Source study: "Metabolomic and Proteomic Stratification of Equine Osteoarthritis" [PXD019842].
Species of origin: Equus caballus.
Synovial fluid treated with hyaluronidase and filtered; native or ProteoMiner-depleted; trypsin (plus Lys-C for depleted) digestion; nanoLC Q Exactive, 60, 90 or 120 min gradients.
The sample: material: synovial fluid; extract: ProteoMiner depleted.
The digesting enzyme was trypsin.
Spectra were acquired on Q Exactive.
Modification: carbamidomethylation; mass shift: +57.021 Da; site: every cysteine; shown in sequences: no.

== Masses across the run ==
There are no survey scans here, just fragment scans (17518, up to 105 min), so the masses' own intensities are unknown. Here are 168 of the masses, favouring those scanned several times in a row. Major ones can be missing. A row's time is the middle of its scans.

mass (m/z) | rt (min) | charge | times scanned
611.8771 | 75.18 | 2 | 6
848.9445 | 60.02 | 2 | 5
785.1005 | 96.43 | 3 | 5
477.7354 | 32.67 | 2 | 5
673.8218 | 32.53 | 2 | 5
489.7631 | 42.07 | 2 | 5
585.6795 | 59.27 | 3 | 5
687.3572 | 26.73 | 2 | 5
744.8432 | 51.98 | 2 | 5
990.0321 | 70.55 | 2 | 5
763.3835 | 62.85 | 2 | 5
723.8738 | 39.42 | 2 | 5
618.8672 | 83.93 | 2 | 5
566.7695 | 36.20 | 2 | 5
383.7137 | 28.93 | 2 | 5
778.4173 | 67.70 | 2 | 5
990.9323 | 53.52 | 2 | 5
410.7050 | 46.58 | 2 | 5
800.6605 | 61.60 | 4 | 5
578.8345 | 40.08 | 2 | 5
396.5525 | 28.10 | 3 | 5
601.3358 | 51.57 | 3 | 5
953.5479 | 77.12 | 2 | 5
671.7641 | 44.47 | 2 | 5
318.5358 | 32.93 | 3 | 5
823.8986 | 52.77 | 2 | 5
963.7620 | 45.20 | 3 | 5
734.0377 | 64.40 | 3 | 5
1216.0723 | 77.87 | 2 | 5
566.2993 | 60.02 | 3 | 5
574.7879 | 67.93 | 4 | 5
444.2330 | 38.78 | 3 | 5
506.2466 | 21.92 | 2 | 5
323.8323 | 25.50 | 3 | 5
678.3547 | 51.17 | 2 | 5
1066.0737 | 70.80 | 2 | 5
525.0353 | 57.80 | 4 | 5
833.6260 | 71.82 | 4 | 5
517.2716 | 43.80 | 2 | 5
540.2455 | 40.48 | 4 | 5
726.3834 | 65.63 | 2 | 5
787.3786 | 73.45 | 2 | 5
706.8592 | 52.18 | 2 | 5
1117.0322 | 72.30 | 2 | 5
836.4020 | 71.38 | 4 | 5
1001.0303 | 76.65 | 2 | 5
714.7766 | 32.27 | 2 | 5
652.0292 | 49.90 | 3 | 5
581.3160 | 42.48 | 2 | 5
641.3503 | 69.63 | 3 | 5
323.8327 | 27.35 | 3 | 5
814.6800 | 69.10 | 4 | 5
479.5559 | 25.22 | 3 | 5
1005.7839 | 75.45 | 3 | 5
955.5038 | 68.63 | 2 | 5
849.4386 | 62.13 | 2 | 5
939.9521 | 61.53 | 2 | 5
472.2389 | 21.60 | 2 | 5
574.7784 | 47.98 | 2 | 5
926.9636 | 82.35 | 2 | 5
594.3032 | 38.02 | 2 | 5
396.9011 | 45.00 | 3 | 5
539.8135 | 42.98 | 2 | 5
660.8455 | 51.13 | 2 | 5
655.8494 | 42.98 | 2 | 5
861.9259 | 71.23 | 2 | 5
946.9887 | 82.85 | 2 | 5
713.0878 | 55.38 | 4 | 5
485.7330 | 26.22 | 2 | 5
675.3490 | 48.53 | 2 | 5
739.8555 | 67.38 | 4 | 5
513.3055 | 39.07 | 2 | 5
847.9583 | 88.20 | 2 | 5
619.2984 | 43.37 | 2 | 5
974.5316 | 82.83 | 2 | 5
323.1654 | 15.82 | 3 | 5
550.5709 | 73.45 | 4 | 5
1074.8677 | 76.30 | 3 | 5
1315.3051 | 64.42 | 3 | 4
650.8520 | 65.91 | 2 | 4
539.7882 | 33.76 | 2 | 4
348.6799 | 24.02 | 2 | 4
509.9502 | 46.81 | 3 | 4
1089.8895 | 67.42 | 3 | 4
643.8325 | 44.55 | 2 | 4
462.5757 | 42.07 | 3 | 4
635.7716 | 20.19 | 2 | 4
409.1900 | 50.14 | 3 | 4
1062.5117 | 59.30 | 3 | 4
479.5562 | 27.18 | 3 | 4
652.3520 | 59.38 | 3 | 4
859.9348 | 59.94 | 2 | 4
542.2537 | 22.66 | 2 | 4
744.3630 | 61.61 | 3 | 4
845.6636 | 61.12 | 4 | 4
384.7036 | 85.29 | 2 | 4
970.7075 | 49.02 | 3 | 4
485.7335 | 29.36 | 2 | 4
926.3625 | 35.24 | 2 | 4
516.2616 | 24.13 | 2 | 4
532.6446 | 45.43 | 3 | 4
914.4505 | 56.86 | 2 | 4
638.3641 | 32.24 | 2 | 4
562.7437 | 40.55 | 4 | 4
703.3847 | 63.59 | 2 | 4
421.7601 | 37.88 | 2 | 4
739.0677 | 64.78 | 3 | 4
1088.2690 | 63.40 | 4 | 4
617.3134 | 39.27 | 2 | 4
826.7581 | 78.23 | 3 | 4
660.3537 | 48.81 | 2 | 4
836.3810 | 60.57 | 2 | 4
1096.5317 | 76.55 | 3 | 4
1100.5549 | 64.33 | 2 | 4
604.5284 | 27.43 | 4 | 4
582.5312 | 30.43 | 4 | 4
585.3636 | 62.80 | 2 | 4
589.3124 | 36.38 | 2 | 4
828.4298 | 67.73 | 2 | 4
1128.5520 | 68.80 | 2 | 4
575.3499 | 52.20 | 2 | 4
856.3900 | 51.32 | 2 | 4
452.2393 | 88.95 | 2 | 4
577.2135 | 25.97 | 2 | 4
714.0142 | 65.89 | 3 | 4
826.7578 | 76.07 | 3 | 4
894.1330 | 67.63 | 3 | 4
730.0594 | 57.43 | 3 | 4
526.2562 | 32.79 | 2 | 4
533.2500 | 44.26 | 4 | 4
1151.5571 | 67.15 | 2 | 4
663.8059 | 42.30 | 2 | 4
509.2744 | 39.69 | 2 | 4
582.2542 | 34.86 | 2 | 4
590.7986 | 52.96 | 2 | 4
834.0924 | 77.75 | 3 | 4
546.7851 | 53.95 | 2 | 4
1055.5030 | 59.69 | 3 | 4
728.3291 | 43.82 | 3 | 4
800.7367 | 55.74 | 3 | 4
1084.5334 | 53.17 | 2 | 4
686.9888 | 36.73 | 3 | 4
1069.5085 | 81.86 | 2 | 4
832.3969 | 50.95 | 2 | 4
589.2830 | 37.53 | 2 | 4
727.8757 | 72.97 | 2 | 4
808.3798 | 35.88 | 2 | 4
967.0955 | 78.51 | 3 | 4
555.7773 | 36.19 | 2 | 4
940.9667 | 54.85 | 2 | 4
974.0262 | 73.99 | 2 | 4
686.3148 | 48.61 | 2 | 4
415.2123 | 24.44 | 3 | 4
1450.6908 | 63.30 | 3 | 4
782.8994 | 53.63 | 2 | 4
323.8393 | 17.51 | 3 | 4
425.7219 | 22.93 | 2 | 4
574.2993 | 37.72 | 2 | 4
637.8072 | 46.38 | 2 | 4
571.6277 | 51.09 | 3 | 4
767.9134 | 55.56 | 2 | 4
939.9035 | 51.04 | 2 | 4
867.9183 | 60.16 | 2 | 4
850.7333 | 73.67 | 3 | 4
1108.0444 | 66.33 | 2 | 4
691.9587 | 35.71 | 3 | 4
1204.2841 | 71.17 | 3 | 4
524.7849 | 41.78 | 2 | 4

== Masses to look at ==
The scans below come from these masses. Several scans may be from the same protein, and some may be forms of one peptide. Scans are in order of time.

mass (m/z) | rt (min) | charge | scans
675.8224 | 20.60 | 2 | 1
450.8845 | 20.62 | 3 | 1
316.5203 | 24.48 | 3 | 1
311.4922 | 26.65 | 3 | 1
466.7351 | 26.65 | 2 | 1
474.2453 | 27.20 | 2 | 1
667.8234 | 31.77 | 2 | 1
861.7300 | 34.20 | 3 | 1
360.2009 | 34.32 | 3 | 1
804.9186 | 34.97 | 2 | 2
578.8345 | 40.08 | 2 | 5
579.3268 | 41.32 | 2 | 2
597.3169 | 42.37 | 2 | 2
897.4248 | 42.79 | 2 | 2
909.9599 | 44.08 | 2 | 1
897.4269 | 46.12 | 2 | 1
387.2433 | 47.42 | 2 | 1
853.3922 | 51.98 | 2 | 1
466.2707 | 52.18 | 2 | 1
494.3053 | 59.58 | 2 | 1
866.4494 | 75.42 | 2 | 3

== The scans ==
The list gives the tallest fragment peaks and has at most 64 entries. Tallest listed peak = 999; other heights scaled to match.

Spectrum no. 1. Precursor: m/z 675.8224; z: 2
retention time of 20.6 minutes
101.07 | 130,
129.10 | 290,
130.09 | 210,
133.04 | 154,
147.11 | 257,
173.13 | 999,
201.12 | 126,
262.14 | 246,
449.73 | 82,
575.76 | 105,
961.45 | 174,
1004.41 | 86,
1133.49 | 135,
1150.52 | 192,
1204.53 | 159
Fragment ions: 101.07 -> imm Q, 129.10 -> y1-H2O, 130.09 -> y1-NH3, 133.04 -> imm C(cam), 147.11 -> y1, 173.13 -> a2, 201.12 -> b2, 262.14 -> y2, 575.76 -> y9(2+), 961.45 -> b8, 1133.49 -> y9-NH3, 1150.52 -> y9, 1204.53 -> b10
First choice: TVCSRVEEQDK
Confidence: fairly high

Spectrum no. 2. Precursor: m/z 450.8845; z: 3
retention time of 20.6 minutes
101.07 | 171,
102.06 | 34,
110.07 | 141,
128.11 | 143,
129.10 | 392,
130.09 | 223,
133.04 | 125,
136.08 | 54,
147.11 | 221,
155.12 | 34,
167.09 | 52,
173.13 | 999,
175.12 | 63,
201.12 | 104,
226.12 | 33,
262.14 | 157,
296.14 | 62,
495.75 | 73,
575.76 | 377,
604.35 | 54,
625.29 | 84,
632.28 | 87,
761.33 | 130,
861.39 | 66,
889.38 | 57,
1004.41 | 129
Same neutral mass as scan 1, at another charge and at about the same time. Shared peaks include that scan's b2, y1, y2 and y9(2+).
Fragment ions: 101.07 -> imm Q, 102.06 -> imm E, 129.10 -> y1-H2O, 130.09 -> y1-NH3, 133.04 -> imm C(cam), 147.11 -> y1, 173.13 -> a2, 201.12 -> b2, 262.14 -> y2, 495.75 -> y8(2+), 575.76 -> y9(2+), 625.29 -> y10(2+)
First choice: TVCSRVEEQDK
Confidence: high

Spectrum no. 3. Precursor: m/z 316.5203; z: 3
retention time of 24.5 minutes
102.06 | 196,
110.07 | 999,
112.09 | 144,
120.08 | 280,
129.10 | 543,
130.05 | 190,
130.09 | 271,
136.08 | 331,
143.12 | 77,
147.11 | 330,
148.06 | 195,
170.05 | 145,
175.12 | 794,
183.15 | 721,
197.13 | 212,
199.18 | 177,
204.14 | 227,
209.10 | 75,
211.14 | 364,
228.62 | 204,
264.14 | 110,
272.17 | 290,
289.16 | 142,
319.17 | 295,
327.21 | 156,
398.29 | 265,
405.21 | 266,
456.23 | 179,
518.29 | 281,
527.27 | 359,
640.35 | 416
Fragment ions: 110.07 -> imm H, 112.09 -> imm R-NH3, 175.12 -> y1, 228.62 -> y4(2+), 264.14 -> y5(2+), 319.17 -> y3, 456.23 -> y4, 527.27 -> y5, 640.35 -> y6
First choice: PPIIAHGSR
Confidence: high

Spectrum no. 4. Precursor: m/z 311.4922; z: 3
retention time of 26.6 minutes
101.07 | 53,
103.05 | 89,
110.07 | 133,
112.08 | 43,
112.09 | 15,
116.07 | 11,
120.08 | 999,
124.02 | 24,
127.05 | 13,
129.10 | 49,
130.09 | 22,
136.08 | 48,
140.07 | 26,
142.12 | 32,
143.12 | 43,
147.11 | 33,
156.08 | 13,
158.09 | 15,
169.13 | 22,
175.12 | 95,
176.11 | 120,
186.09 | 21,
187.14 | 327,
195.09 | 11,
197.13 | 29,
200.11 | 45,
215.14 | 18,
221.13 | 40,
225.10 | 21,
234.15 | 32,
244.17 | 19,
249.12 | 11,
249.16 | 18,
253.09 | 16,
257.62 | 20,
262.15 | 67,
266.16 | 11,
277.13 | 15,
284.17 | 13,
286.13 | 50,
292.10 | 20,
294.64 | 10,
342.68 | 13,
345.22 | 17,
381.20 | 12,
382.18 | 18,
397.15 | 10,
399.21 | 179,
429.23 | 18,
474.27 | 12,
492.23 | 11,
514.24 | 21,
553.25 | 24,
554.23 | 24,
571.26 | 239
Fragment ions: 110.07 -> imm H, 112.09 -> imm R-NH3, 120.08 -> imm F, 158.09 -> y1-NH3, 175.12 -> y1, 187.14 -> internal TI-CO, 197.13 -> internal TI-H2O, 200.11 -> y3(2+), 215.14 -> internal TI, 221.13 -> a2, 225.10 -> internal HS, 249.12 -> b2, 253.09 -> internal DH, 257.62 -> y4(2+), 262.15 -> y2, 277.13 -> y5-H2O(2+), 286.13 -> y5(2+), 342.68 -> y6(2+), 381.20 -> y3-H2O, 382.18 -> y3-NH3, 397.15 -> internal GDHS, 399.21 -> y3, 514.24 -> y4, 553.25 -> y5-H2O, 554.23 -> y5-NH3, 571.26 -> y5
First choice: FTIGDHSR
Confidence: high

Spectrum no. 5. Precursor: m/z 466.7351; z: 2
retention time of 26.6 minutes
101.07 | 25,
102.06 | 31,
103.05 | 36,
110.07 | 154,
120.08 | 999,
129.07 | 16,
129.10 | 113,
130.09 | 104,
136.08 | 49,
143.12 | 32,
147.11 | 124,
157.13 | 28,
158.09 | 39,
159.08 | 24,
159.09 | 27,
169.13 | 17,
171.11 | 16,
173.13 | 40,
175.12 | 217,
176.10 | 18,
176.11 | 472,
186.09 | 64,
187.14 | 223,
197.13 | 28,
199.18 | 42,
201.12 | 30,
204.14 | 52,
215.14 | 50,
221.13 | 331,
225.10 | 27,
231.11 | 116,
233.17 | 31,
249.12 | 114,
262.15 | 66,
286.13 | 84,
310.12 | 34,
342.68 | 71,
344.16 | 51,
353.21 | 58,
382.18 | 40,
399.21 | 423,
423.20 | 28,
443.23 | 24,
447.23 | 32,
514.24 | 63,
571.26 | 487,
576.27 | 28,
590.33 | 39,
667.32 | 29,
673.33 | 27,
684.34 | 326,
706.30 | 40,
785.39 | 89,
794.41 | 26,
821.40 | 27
The same neutral mass as scan 4, in a different charge state and at about the same time. The peaks in common include that scan's b2, y1, y2, y3, y4, y5, y5(2+) and y6(2+).
Fragment ions: 110.07 -> imm H, 120.08 -> imm F, 143.12 -> internal IG-CO, 158.09 -> y1-NH3, 171.11 -> internal IG, 175.12 -> y1, 187.14 -> internal TI-CO, 197.13 -> internal TI-H2O, 215.14 -> internal TI, 221.13 -> a2, 225.10 -> internal HS, 231.11 -> b2-H2O, 249.12 -> b2, 262.15 -> y2, 286.13 -> y5(2+), 310.12 -> internal GDH, 342.68 -> y6(2+), 382.18 -> y3-NH3, 399.21 -> y3, 423.20 -> internal IGDH, 514.24 -> y4, 571.26 -> y5, 667.32 -> y6-NH3, 684.34 -> y6, 785.39 -> y7
First choice: FTIGDHSR
Confidence: high

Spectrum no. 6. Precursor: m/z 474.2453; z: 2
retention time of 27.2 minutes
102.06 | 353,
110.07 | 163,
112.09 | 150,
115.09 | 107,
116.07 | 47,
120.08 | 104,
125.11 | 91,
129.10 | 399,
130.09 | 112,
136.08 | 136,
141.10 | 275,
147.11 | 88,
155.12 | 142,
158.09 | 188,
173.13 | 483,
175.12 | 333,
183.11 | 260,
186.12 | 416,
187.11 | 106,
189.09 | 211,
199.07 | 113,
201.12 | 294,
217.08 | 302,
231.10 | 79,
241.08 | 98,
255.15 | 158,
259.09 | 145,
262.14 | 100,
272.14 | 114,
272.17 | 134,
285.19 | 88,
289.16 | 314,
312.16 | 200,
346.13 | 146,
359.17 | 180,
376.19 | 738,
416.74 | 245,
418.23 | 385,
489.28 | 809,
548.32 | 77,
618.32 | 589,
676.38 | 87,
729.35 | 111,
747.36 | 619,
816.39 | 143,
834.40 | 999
Fragment ions: 102.06 -> imm E, 112.09 -> imm R-NH3, 158.09 -> y1-NH3, 173.13 -> a2, 175.12 -> y1, 183.11 -> b2-H2O, 189.09 -> internal SE-CO, 199.07 -> internal SE-H2O, 201.12 -> b2, 217.08 -> internal SE, 231.10 -> internal EE-CO, 241.08 -> internal EE-H2O, 259.09 -> internal EE, 272.14 -> y3-NH3, 289.16 -> y3, 312.16 -> b3-H2O, 346.13 -> internal SEE, 359.17 -> y4-NH3, 376.19 -> y4, 489.28 -> y5, 618.32 -> y6, 729.35 -> y7-H2O, 747.36 -> y7, 816.39 -> y8-H2O, 834.40 -> y8
First choice: LSEELSGGR
Confidence: high

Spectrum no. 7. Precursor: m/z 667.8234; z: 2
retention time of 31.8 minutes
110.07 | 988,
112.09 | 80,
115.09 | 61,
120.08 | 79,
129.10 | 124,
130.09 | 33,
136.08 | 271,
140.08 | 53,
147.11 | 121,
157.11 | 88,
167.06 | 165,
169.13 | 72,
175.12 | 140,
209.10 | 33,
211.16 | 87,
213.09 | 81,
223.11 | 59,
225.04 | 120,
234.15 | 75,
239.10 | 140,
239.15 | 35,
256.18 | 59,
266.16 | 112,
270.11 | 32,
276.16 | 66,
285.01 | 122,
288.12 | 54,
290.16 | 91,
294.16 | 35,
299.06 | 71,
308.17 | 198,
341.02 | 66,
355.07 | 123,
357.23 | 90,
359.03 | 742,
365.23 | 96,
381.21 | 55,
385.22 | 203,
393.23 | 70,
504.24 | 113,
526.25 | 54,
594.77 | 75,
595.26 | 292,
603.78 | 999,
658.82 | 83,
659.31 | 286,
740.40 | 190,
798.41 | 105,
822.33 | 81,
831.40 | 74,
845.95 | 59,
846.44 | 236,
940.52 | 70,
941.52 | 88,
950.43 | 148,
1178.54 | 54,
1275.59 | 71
Fragment ions: nothing assigned
First choice: no confident match

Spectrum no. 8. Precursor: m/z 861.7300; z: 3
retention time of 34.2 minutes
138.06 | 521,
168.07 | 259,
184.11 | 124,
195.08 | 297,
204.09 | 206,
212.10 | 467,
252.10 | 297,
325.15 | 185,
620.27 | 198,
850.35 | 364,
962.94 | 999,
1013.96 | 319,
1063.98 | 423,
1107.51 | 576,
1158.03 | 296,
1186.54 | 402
Fragment ions: 184.11 -> a2, 195.08 -> b2-NH3, 212.10 -> b2, 252.10 -> b3-NH3, 620.27 -> y5, 850.35 -> y7, 962.94 -> y18(2+), 1063.98 -> y20(2+), 1107.51 -> y21(2+), 1158.03 -> y22(2+), 1186.54 -> y23(2+)
First choice: NPGTSTTPGRPNPGGVQDTEMGPCR
Confidence: fairly high

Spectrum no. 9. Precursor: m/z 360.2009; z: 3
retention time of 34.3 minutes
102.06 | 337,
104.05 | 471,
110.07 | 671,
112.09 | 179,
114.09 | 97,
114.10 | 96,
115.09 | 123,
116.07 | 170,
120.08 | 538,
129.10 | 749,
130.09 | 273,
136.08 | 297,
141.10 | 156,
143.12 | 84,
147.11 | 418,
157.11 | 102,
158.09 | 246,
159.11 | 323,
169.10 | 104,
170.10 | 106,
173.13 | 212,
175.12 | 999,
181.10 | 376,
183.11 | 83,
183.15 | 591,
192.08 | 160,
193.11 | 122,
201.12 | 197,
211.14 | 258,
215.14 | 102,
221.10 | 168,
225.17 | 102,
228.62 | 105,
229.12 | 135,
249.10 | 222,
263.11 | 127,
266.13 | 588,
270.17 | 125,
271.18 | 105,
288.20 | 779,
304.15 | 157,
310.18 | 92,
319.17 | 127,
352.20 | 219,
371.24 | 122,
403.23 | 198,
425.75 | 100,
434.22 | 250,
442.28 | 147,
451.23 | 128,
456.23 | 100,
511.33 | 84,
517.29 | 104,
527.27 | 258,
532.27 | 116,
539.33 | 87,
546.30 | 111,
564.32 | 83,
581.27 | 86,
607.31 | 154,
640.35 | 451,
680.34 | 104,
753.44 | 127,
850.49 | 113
Relative to scan 3, the neutral mass is about 131.04 Da heavier. Shared peaks include that scan's y1, y3, y4, y4(2+), y5 and y6.
Fragment ions: 104.05 -> imm M, 110.07 -> imm H, 112.09 -> imm R-NH3, 157.11 -> y1-H2O, 158.09 -> y1-NH3, 175.12 -> y1, 228.62 -> y4(2+), 266.13 -> internal AHG, 319.17 -> y3, 425.75 -> y8(2+), 456.23 -> y4, 527.27 -> y5, 640.35 -> y6, 753.44 -> y7, 850.49 -> y8
First choice: MPPIIAHGSR
Confidence: high

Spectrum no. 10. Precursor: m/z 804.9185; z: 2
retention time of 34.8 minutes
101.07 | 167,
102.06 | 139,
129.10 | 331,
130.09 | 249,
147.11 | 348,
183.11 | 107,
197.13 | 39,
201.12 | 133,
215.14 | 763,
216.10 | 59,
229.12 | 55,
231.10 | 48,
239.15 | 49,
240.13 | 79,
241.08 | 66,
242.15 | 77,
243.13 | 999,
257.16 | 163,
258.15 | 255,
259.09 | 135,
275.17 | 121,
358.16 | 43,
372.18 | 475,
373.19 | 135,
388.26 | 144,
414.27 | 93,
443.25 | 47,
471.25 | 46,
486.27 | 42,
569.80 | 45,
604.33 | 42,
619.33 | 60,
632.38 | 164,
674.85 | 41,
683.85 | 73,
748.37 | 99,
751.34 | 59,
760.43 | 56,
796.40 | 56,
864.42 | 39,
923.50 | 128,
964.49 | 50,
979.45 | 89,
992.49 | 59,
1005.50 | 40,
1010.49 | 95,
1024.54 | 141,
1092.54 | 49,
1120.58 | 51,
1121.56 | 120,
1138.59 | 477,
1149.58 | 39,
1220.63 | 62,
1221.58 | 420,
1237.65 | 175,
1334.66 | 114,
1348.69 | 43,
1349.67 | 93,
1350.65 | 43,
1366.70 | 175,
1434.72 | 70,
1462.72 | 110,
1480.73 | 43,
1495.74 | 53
Fragment ions: 101.07 -> imm Q, 102.06 -> imm E, 129.10 -> y1-H2O, 130.09 -> y1-NH3, 147.11 -> y1, 201.12 -> internal EV-CO, 215.14 -> a2, 216.10 -> internal NT, 229.12 -> internal EV, 231.10 -> internal EE-CO, 241.08 -> internal EE-H2O, 242.15 -> internal LQ, 243.13 -> b2, 257.16 -> y2-H2O, 258.15 -> y2-NH3, 259.09 -> internal EE, 275.17 -> y2, 358.16 -> internal EEV, 372.18 -> b3, 373.19 -> internal RTD, 388.26 -> y3, 443.25 -> a4, 471.25 -> b4, 486.27 -> internal RTDL, 569.80 -> y9(2+), 604.33 -> y5, 619.33 -> y10(2+), 674.85 -> y11-H2O(2+), 683.85 -> y11(2+), 748.37 -> y12(2+), 760.43 -> y6, 796.40 -> parent-NH3(2+), 923.50 -> y7, 1005.50 -> b8, 1024.54 -> y8, 1120.58 -> y9-H2O, 1121.56 -> y9-NH3, 1138.59 -> y9, 1220.63 -> y10-NH3, 1221.58 -> b10, 1237.65 -> y10, 1334.66 -> b11, 1348.69 -> y11-H2O, 1349.67 -> y11-NH3, 1366.70 -> y11, 1434.72 -> a12, 1462.72 -> b12, 1495.74 -> y12
First choice: LEEVNTYRTDLQK
Confidence: high

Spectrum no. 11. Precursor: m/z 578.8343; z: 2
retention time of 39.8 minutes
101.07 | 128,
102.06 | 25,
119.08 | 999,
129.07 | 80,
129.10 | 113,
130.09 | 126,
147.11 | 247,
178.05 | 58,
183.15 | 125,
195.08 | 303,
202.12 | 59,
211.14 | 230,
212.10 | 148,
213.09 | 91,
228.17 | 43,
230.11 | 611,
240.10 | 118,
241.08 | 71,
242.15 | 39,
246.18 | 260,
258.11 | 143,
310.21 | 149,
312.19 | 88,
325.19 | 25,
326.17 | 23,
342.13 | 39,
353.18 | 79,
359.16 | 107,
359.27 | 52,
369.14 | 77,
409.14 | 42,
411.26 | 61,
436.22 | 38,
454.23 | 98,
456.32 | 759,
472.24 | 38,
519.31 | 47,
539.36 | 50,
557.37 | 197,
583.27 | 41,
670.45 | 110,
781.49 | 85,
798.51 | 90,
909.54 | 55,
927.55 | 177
Fragment ions: 101.07 -> imm Q, 102.06 -> imm E, 129.10 -> y1-H2O, 130.09 -> y1-NH3, 147.11 -> y1, 183.15 -> internal PL-CO, 202.12 -> a2, 211.14 -> internal PL, 212.10 -> b2-H2O, 213.09 -> b2-NH3, 228.17 -> y2-H2O, 230.11 -> b2, 240.10 -> internal QE-H2O, 242.15 -> internal QL, 246.18 -> y2, 258.11 -> internal QE, 310.21 -> internal PLV, 312.19 -> internal LTP, 342.13 -> b3-NH3, 359.16 -> b3, 359.27 -> y3, 411.26 -> internal TPLV, 456.32 -> y4, 472.24 -> internal EQLT, 519.31 -> y9-H2O(2+), 539.36 -> y5-H2O, 557.37 -> y5, 583.27 -> b5-NH3, 670.45 -> y6, 781.49 -> y7-NH3, 798.51 -> y7, 909.54 -> y8-H2O, 927.55 -> y8
First choice: TQEQLTPLVK
Confidence: high

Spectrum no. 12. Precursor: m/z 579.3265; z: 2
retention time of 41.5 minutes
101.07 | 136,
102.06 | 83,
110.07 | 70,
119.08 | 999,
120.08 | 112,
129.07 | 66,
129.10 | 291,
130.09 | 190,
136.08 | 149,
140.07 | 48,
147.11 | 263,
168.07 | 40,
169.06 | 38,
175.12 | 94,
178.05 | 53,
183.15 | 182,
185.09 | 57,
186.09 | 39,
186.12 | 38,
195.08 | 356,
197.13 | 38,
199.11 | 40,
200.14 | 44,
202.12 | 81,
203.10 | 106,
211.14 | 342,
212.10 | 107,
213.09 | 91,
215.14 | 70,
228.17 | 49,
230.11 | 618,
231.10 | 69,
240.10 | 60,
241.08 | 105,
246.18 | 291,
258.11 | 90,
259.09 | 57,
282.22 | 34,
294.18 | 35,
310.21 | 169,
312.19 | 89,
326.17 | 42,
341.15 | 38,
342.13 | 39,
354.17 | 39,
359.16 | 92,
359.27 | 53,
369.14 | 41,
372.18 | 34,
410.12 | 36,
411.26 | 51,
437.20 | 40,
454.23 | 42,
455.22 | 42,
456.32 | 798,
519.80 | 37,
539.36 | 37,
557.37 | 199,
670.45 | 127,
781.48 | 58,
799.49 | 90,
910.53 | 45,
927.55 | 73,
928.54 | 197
Relative to scan 11, this peptide measures about 0.98 Da heavier. Shared peaks include that scan's b2, b3, y1, y2, y3, y4, y5 and y6. Moved by the same mass: scan 11's y7 to 799.49, y8 to 928.54.
Fragment ions: 101.07 -> imm Q, 102.06 -> imm E, 129.10 -> y1-H2O, 130.09 -> y1-NH3, 147.11 -> y1, 183.15 -> internal PL-CO, 197.13 -> internal LT-H2O, 199.11 -> internal TP, 202.12 -> a2, 211.14 -> internal PL, 212.10 -> b2-H2O, 213.09 -> b2-NH3, 215.14 -> internal LT, 228.17 -> y2-H2O, 230.11 -> b2, 231.10 -> internal EQ(deam)-CO, 240.10 -> internal QE-H2O, 241.08 -> internal EQ(deam)-H2O, 246.18 -> y2, 258.11 -> internal QE, 259.09 -> internal EQ(deam), 294.18 -> internal LTP-H2O, 310.21 -> internal PLV, 312.19 -> internal LTP, 341.15 -> b3-H2O, 342.13 -> b3-NH3, 354.17 -> internal EQ(deam)L-H2O, 359.16 -> b3, 359.27 -> y3, 372.18 -> internal EQ(deam)L, 411.26 -> internal TPLV, 456.32 -> y4, 519.80 -> y9-H2O(2+), 539.36 -> y5-H2O, 557.37 -> y5, 670.45 -> y6, 781.48 -> y7-H2O, 799.49 -> y7, 910.53 -> y8-H2O, 928.54 -> y8
First choice: TQEQ(deam)LTPLVK
Confidence: high

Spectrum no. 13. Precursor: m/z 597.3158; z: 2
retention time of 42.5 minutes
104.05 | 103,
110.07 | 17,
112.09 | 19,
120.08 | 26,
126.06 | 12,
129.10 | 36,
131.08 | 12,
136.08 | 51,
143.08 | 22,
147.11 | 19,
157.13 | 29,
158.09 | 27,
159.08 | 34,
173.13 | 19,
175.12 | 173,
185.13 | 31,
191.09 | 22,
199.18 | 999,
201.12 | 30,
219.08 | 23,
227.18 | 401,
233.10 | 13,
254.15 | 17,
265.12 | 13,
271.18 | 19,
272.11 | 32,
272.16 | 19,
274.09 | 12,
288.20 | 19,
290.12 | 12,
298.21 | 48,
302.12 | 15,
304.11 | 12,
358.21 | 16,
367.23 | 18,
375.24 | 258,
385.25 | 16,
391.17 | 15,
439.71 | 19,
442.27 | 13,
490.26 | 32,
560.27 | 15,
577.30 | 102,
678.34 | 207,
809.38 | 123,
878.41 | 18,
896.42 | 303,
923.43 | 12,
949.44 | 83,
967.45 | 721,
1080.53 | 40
Fragment ions: 104.05 -> imm M, 112.09 -> imm R-NH3, 131.08 -> internal AS-CO, 157.13 -> internal IA-CO, 158.09 -> y1-NH3, 159.08 -> internal AS, 173.13 -> internal SL-CO, 175.12 -> y1, 185.13 -> internal IA, 191.09 -> internal SM-CO, 199.18 -> a2, 201.12 -> internal SL, 219.08 -> internal SM, 227.18 -> b2, 233.10 -> internal MT, 254.15 -> internal IAS-H2O, 271.18 -> y2-NH3, 272.11 -> internal ASM-H2O, 272.16 -> internal IAS, 288.20 -> y2, 290.12 -> internal ASM, 298.21 -> b3, 304.11 -> internal TSD, 358.21 -> y3-NH3, 367.23 -> b4-H2O, 375.24 -> y3, 385.25 -> b4, 391.17 -> internal ASMT, 439.71 -> y8-H2O(2+), 490.26 -> y4, 560.27 -> y5-NH3, 577.30 -> y5, 678.34 -> y6, 809.38 -> y7, 878.41 -> y8-H2O, 896.42 -> y8, 949.44 -> y9-H2O, 967.45 -> y9, 1080.53 -> y10
First choice: LIASMTSDSLR
Confidence: high

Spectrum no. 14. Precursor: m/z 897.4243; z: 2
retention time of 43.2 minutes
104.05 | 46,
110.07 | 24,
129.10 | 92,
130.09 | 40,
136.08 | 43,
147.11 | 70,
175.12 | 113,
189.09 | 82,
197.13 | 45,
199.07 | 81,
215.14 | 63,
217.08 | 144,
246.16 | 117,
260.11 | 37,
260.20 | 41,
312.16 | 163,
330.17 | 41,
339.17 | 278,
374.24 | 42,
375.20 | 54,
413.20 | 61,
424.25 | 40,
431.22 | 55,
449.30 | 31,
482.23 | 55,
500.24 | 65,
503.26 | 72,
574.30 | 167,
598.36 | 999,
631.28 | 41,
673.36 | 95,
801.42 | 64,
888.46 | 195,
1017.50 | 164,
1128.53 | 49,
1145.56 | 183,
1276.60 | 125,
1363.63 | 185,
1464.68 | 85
Fragment ions: 104.05 -> imm M, 175.12 -> y1, 189.09 -> a2, 197.13 -> internal TL-H2O, 199.07 -> b2-H2O, 215.14 -> internal TL, 217.08 -> b2, 246.16 -> y2, 260.11 -> internal MQ, 312.16 -> b3-H2O, 330.17 -> b3, 375.20 -> y3, 413.20 -> b4-H2O, 431.22 -> b4, 500.24 -> b5-H2O, 503.26 -> y4, 574.30 -> y5, 631.28 -> b6-H2O, 673.36 -> y6, 801.42 -> y7, 888.46 -> y8, 1017.50 -> y9, 1128.53 -> y10-NH3, 1145.56 -> y10, 1276.60 -> y11, 1363.63 -> y12, 1464.68 -> y13
First choice: DTLTSMQESQVAQQ(deam)AR
Confidence: fairly high
Other possibilities: DTLTSMQESQVAQ(deam)QAR - very low
Positional isomers that this scan does not fully resolve.

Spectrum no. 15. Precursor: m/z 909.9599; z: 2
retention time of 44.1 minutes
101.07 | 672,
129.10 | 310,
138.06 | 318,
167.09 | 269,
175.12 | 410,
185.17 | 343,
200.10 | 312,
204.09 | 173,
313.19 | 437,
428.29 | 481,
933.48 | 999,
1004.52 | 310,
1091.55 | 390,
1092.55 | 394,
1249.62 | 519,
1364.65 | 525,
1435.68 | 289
Fragment ions: 101.07 -> imm Q, 175.12 -> y1, 200.10 -> internal QA, 313.19 -> b3, 933.48 -> y9, 1004.52 -> y10, 1091.55 -> y11, 1092.55 -> y11+i, 1249.62 -> y13, 1364.65 -> y14, 1435.68 -> y15
First choice: ALQAADGTSAPSMTSAALR
Confidence: fairly high

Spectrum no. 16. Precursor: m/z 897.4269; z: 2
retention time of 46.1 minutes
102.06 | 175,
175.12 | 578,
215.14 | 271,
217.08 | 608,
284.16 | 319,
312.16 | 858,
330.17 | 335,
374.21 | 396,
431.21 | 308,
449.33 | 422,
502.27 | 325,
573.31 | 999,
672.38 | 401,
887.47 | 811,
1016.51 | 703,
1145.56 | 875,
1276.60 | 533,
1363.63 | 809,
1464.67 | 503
The same precursor as scan 14, but 3 min later. A modification may sit on another residue here, which would move the fragments between the two sites. Shared peaks include that scan's b2, b3, b4, y1, y10, y11, y12 and y13.
Fragment ions: 102.06 -> imm E, 175.12 -> y1, 215.14 -> internal TL, 217.08 -> b2, 312.16 -> b3-H2O, 330.17 -> b3, 374.21 -> y3, 431.21 -> b4, 502.27 -> y4, 573.31 -> y5, 672.38 -> y6, 887.47 -> y8, 1016.51 -> y9, 1145.56 -> y10, 1276.60 -> y11, 1363.63 -> y12, 1464.67 -> y13
First choice: DTLTSMQ(deam)ESQVAQQAR
Confidence: high

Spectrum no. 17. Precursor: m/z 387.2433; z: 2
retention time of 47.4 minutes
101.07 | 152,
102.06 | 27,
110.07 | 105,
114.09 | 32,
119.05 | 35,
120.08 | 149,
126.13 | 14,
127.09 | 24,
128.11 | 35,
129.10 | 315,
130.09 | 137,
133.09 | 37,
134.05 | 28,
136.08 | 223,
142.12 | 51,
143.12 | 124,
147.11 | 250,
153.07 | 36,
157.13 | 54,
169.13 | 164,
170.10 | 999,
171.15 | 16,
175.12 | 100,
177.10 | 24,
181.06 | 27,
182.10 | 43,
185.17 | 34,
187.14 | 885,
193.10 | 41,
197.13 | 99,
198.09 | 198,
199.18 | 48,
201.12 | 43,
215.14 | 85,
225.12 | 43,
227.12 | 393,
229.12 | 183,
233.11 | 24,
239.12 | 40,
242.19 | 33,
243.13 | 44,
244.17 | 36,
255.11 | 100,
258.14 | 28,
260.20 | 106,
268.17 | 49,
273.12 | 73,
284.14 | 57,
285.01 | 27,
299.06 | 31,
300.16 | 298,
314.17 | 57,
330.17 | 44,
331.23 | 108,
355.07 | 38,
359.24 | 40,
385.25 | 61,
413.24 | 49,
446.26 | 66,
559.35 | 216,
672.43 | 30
Fragment ions: 129.10 -> y1-H2O, 130.09 -> y1-NH3, 147.11 -> y1, 187.14 -> a2, 197.13 -> b2-H2O, 215.14 -> b2, 242.19 -> y2-H2O, 260.20 -> y2, 300.16 -> internal LDA, 331.23 -> y3, 413.24 -> internal LLDA, 446.26 -> y4, 559.35 -> y5, 672.43 -> y6
First choice: TLLDAIK
Confidence: fairly high

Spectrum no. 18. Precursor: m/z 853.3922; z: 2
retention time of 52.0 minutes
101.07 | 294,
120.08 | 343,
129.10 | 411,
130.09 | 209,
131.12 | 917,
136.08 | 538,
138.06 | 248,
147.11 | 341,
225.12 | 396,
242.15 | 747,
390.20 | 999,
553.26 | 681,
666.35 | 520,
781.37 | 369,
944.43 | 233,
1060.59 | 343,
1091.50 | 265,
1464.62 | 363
Fragment ions: 101.07 -> imm Q, 120.08 -> imm F, 129.10 -> y1-H2O, 130.09 -> y1-NH3, 136.08 -> imm Y, 147.11 -> y1, 225.12 -> b2-NH3, 242.15 -> b2, 390.20 -> y4, 553.26 -> y5, 666.35 -> y6, 781.37 -> y7, 944.43 -> y8, 1091.50 -> y9, 1464.62 -> y13
First choice: IQNSGDFYDLYGGEK
Confidence: high

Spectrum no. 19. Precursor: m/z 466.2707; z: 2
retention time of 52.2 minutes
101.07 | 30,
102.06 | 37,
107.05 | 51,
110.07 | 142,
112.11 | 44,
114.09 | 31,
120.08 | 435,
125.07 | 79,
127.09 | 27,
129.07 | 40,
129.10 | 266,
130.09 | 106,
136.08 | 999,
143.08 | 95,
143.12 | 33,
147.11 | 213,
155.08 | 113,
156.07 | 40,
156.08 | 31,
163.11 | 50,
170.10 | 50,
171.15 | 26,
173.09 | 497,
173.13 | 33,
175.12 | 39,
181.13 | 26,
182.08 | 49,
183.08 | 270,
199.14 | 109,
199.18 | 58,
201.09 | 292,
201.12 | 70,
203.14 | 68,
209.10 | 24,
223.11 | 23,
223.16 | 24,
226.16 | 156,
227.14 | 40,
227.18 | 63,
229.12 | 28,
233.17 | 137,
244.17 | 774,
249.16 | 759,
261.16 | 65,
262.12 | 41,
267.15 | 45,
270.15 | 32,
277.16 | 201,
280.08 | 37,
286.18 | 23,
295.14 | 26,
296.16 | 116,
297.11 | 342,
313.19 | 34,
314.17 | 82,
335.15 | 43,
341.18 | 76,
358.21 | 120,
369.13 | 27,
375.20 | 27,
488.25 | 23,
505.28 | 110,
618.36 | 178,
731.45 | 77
Fragment ions: 102.06 -> a1, 129.10 -> y1-H2O, 130.09 -> y1-NH3, 147.11 -> y1, 173.09 -> a2, 183.08 -> b2-H2O, 201.09 -> b2, 261.16 -> y2, 286.18 -> a3, 296.16 -> b3-H2O, 314.17 -> b3, 488.25 -> y4-NH3, 505.28 -> y4, 618.36 -> y5, 731.45 -> y6
First choice: EALLLMNK
Confidence: high

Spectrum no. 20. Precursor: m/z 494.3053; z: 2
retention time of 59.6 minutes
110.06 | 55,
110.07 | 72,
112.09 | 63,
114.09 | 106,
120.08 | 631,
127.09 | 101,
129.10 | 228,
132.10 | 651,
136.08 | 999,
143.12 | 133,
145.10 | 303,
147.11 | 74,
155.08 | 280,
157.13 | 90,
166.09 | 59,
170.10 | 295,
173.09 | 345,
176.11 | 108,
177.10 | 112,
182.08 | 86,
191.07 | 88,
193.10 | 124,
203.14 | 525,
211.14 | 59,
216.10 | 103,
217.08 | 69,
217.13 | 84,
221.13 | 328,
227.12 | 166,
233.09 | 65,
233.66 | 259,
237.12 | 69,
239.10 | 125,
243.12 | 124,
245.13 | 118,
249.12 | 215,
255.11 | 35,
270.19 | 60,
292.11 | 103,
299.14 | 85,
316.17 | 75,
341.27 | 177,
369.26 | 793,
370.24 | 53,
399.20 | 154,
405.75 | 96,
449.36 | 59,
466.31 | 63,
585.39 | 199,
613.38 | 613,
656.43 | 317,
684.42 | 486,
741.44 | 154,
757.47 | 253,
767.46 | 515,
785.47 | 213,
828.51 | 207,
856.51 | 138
Fragment ions: 112.09 -> imm R-NH3, 114.09 -> y1-H2O, 120.08 -> imm F, 132.10 -> y1, 145.10 -> internal AT-CO, 155.08 -> internal AT-H2O, 173.09 -> internal AT, 203.14 -> y2, 217.13 -> internal PF-CO, 233.66 -> b4(2+), 245.13 -> internal PF, 270.19 -> b2, 316.17 -> internal PFA, 341.27 -> a3, 369.26 -> b3, 466.31 -> b4, 585.39 -> a5, 613.38 -> b5, 656.43 -> a6, 684.42 -> b6, 757.47 -> a7, 767.46 -> b7-H2O, 785.47 -> b7, 828.51 -> a8, 856.51 -> b8
First choice: RLVPFATAL
Confidence: high

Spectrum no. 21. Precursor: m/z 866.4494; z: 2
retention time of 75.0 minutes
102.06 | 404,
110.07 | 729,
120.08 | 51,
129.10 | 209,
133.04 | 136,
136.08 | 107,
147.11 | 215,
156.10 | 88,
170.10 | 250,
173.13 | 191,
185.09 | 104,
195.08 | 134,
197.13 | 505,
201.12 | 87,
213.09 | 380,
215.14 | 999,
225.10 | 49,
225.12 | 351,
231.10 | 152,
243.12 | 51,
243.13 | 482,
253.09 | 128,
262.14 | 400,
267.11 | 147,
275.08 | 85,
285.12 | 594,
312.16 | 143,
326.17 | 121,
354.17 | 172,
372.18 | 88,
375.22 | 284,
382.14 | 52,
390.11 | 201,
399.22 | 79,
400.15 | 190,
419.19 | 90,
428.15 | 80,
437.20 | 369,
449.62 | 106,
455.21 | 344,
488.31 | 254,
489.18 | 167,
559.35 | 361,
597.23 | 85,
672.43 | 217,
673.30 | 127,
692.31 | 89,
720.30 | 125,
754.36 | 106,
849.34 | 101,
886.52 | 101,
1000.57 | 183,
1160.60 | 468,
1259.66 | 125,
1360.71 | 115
Fragment ions: 102.06 -> a1, 129.10 -> y1-H2O, 133.04 -> imm C(cam), 147.11 -> y1, 173.13 -> internal TV-CO, 201.12 -> internal TV, 213.09 -> internal ET-H2O, 215.14 -> a2, 225.12 -> b2-H2O, 231.10 -> internal ET, 243.13 -> b2, 262.14 -> y2, 275.08 -> internal CN, 354.17 -> b3-H2O, 372.18 -> b3, 375.22 -> y3, 390.11 -> internal CND, 399.22 -> internal DVLA, 455.21 -> b4-H2O, 488.31 -> y4, 489.18 -> internal VCND, 559.35 -> y5, 672.43 -> y6, 886.52 -> y8, 1000.57 -> y9, 1160.60 -> y10, 1259.66 -> y11, 1360.71 -> y12
First choice: ELETVCNDVLALLDK
Confidence: high

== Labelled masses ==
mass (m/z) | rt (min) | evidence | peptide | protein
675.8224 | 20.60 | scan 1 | TVCSRVEEQDK | COL14A1
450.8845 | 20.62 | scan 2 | TVCSRVEEQDK | COL14A1
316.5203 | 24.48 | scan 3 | PPIIAHGSR | Sushi domain-containing protein (F6YWC0)
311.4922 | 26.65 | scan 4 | FTIGDHSR | WDR1
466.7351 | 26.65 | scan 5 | FTIGDHSR | WDR1
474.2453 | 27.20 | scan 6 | LSEELSGGR | Actin-related protein 3B-like protein (K9K2D8)
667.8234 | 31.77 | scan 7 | unlabelled | -
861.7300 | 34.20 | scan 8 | NPGTSTTPGRPNPGGVQDTEMGPCR | IGFBP6
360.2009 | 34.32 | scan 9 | MPPIIAHGSR | Sushi domain-containing protein (F6YWC0)
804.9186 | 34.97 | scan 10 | LEEVNTYRTDLQK | APOA4
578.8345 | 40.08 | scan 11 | TQEQLTPLVK | APOA2
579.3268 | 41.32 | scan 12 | TQEQ(deam)LTPLVK | APOA2
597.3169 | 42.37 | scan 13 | LIASMTSDSLR | F13A1
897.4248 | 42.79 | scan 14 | DTLTSMQESQVAQQ(deam)AR (site uncertain) | APOC3
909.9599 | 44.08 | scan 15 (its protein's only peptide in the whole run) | ALQAADGTSAPSMTSAALR | NADP-dependent oxidoreductase domain-containing protein (F7C0U4) (rests on one peptide)
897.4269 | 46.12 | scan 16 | DTLTSMQ(deam)ESQVAQQAR | APOC3
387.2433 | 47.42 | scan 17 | TLLDAIK | COL14A1
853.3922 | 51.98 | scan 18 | IQNSGDFYDLYGGEK | PTPN6
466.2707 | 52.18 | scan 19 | EALLLMNK | a variant or close relative of VNN1
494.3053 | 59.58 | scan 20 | RLVPFATAL | APOA4
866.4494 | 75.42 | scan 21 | ELETVCNDVLALLDK | 14-3-3 protein eta-like protein (K9KAK3)

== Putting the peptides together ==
- Scans 1, 2 and 17: 2 peptides of Collagen alpha-1(XIV) chain (COL14A1, A0A9L0RD15). These scans cover residues 333-343 and 1095-1101 of its 1796 residues.
- Scans 3 and 9: 2 peptides of Sushi domain-containing protein (LOC106783161, F6YWC0). These scans cover residues 36-45 of its 193 residues.
- Scans 10 and 20: 2 peptides of Apolipoprotein A-IV (APOA4, A0A5F5PEE6). These scans cover residues 66-87 of its 381 residues.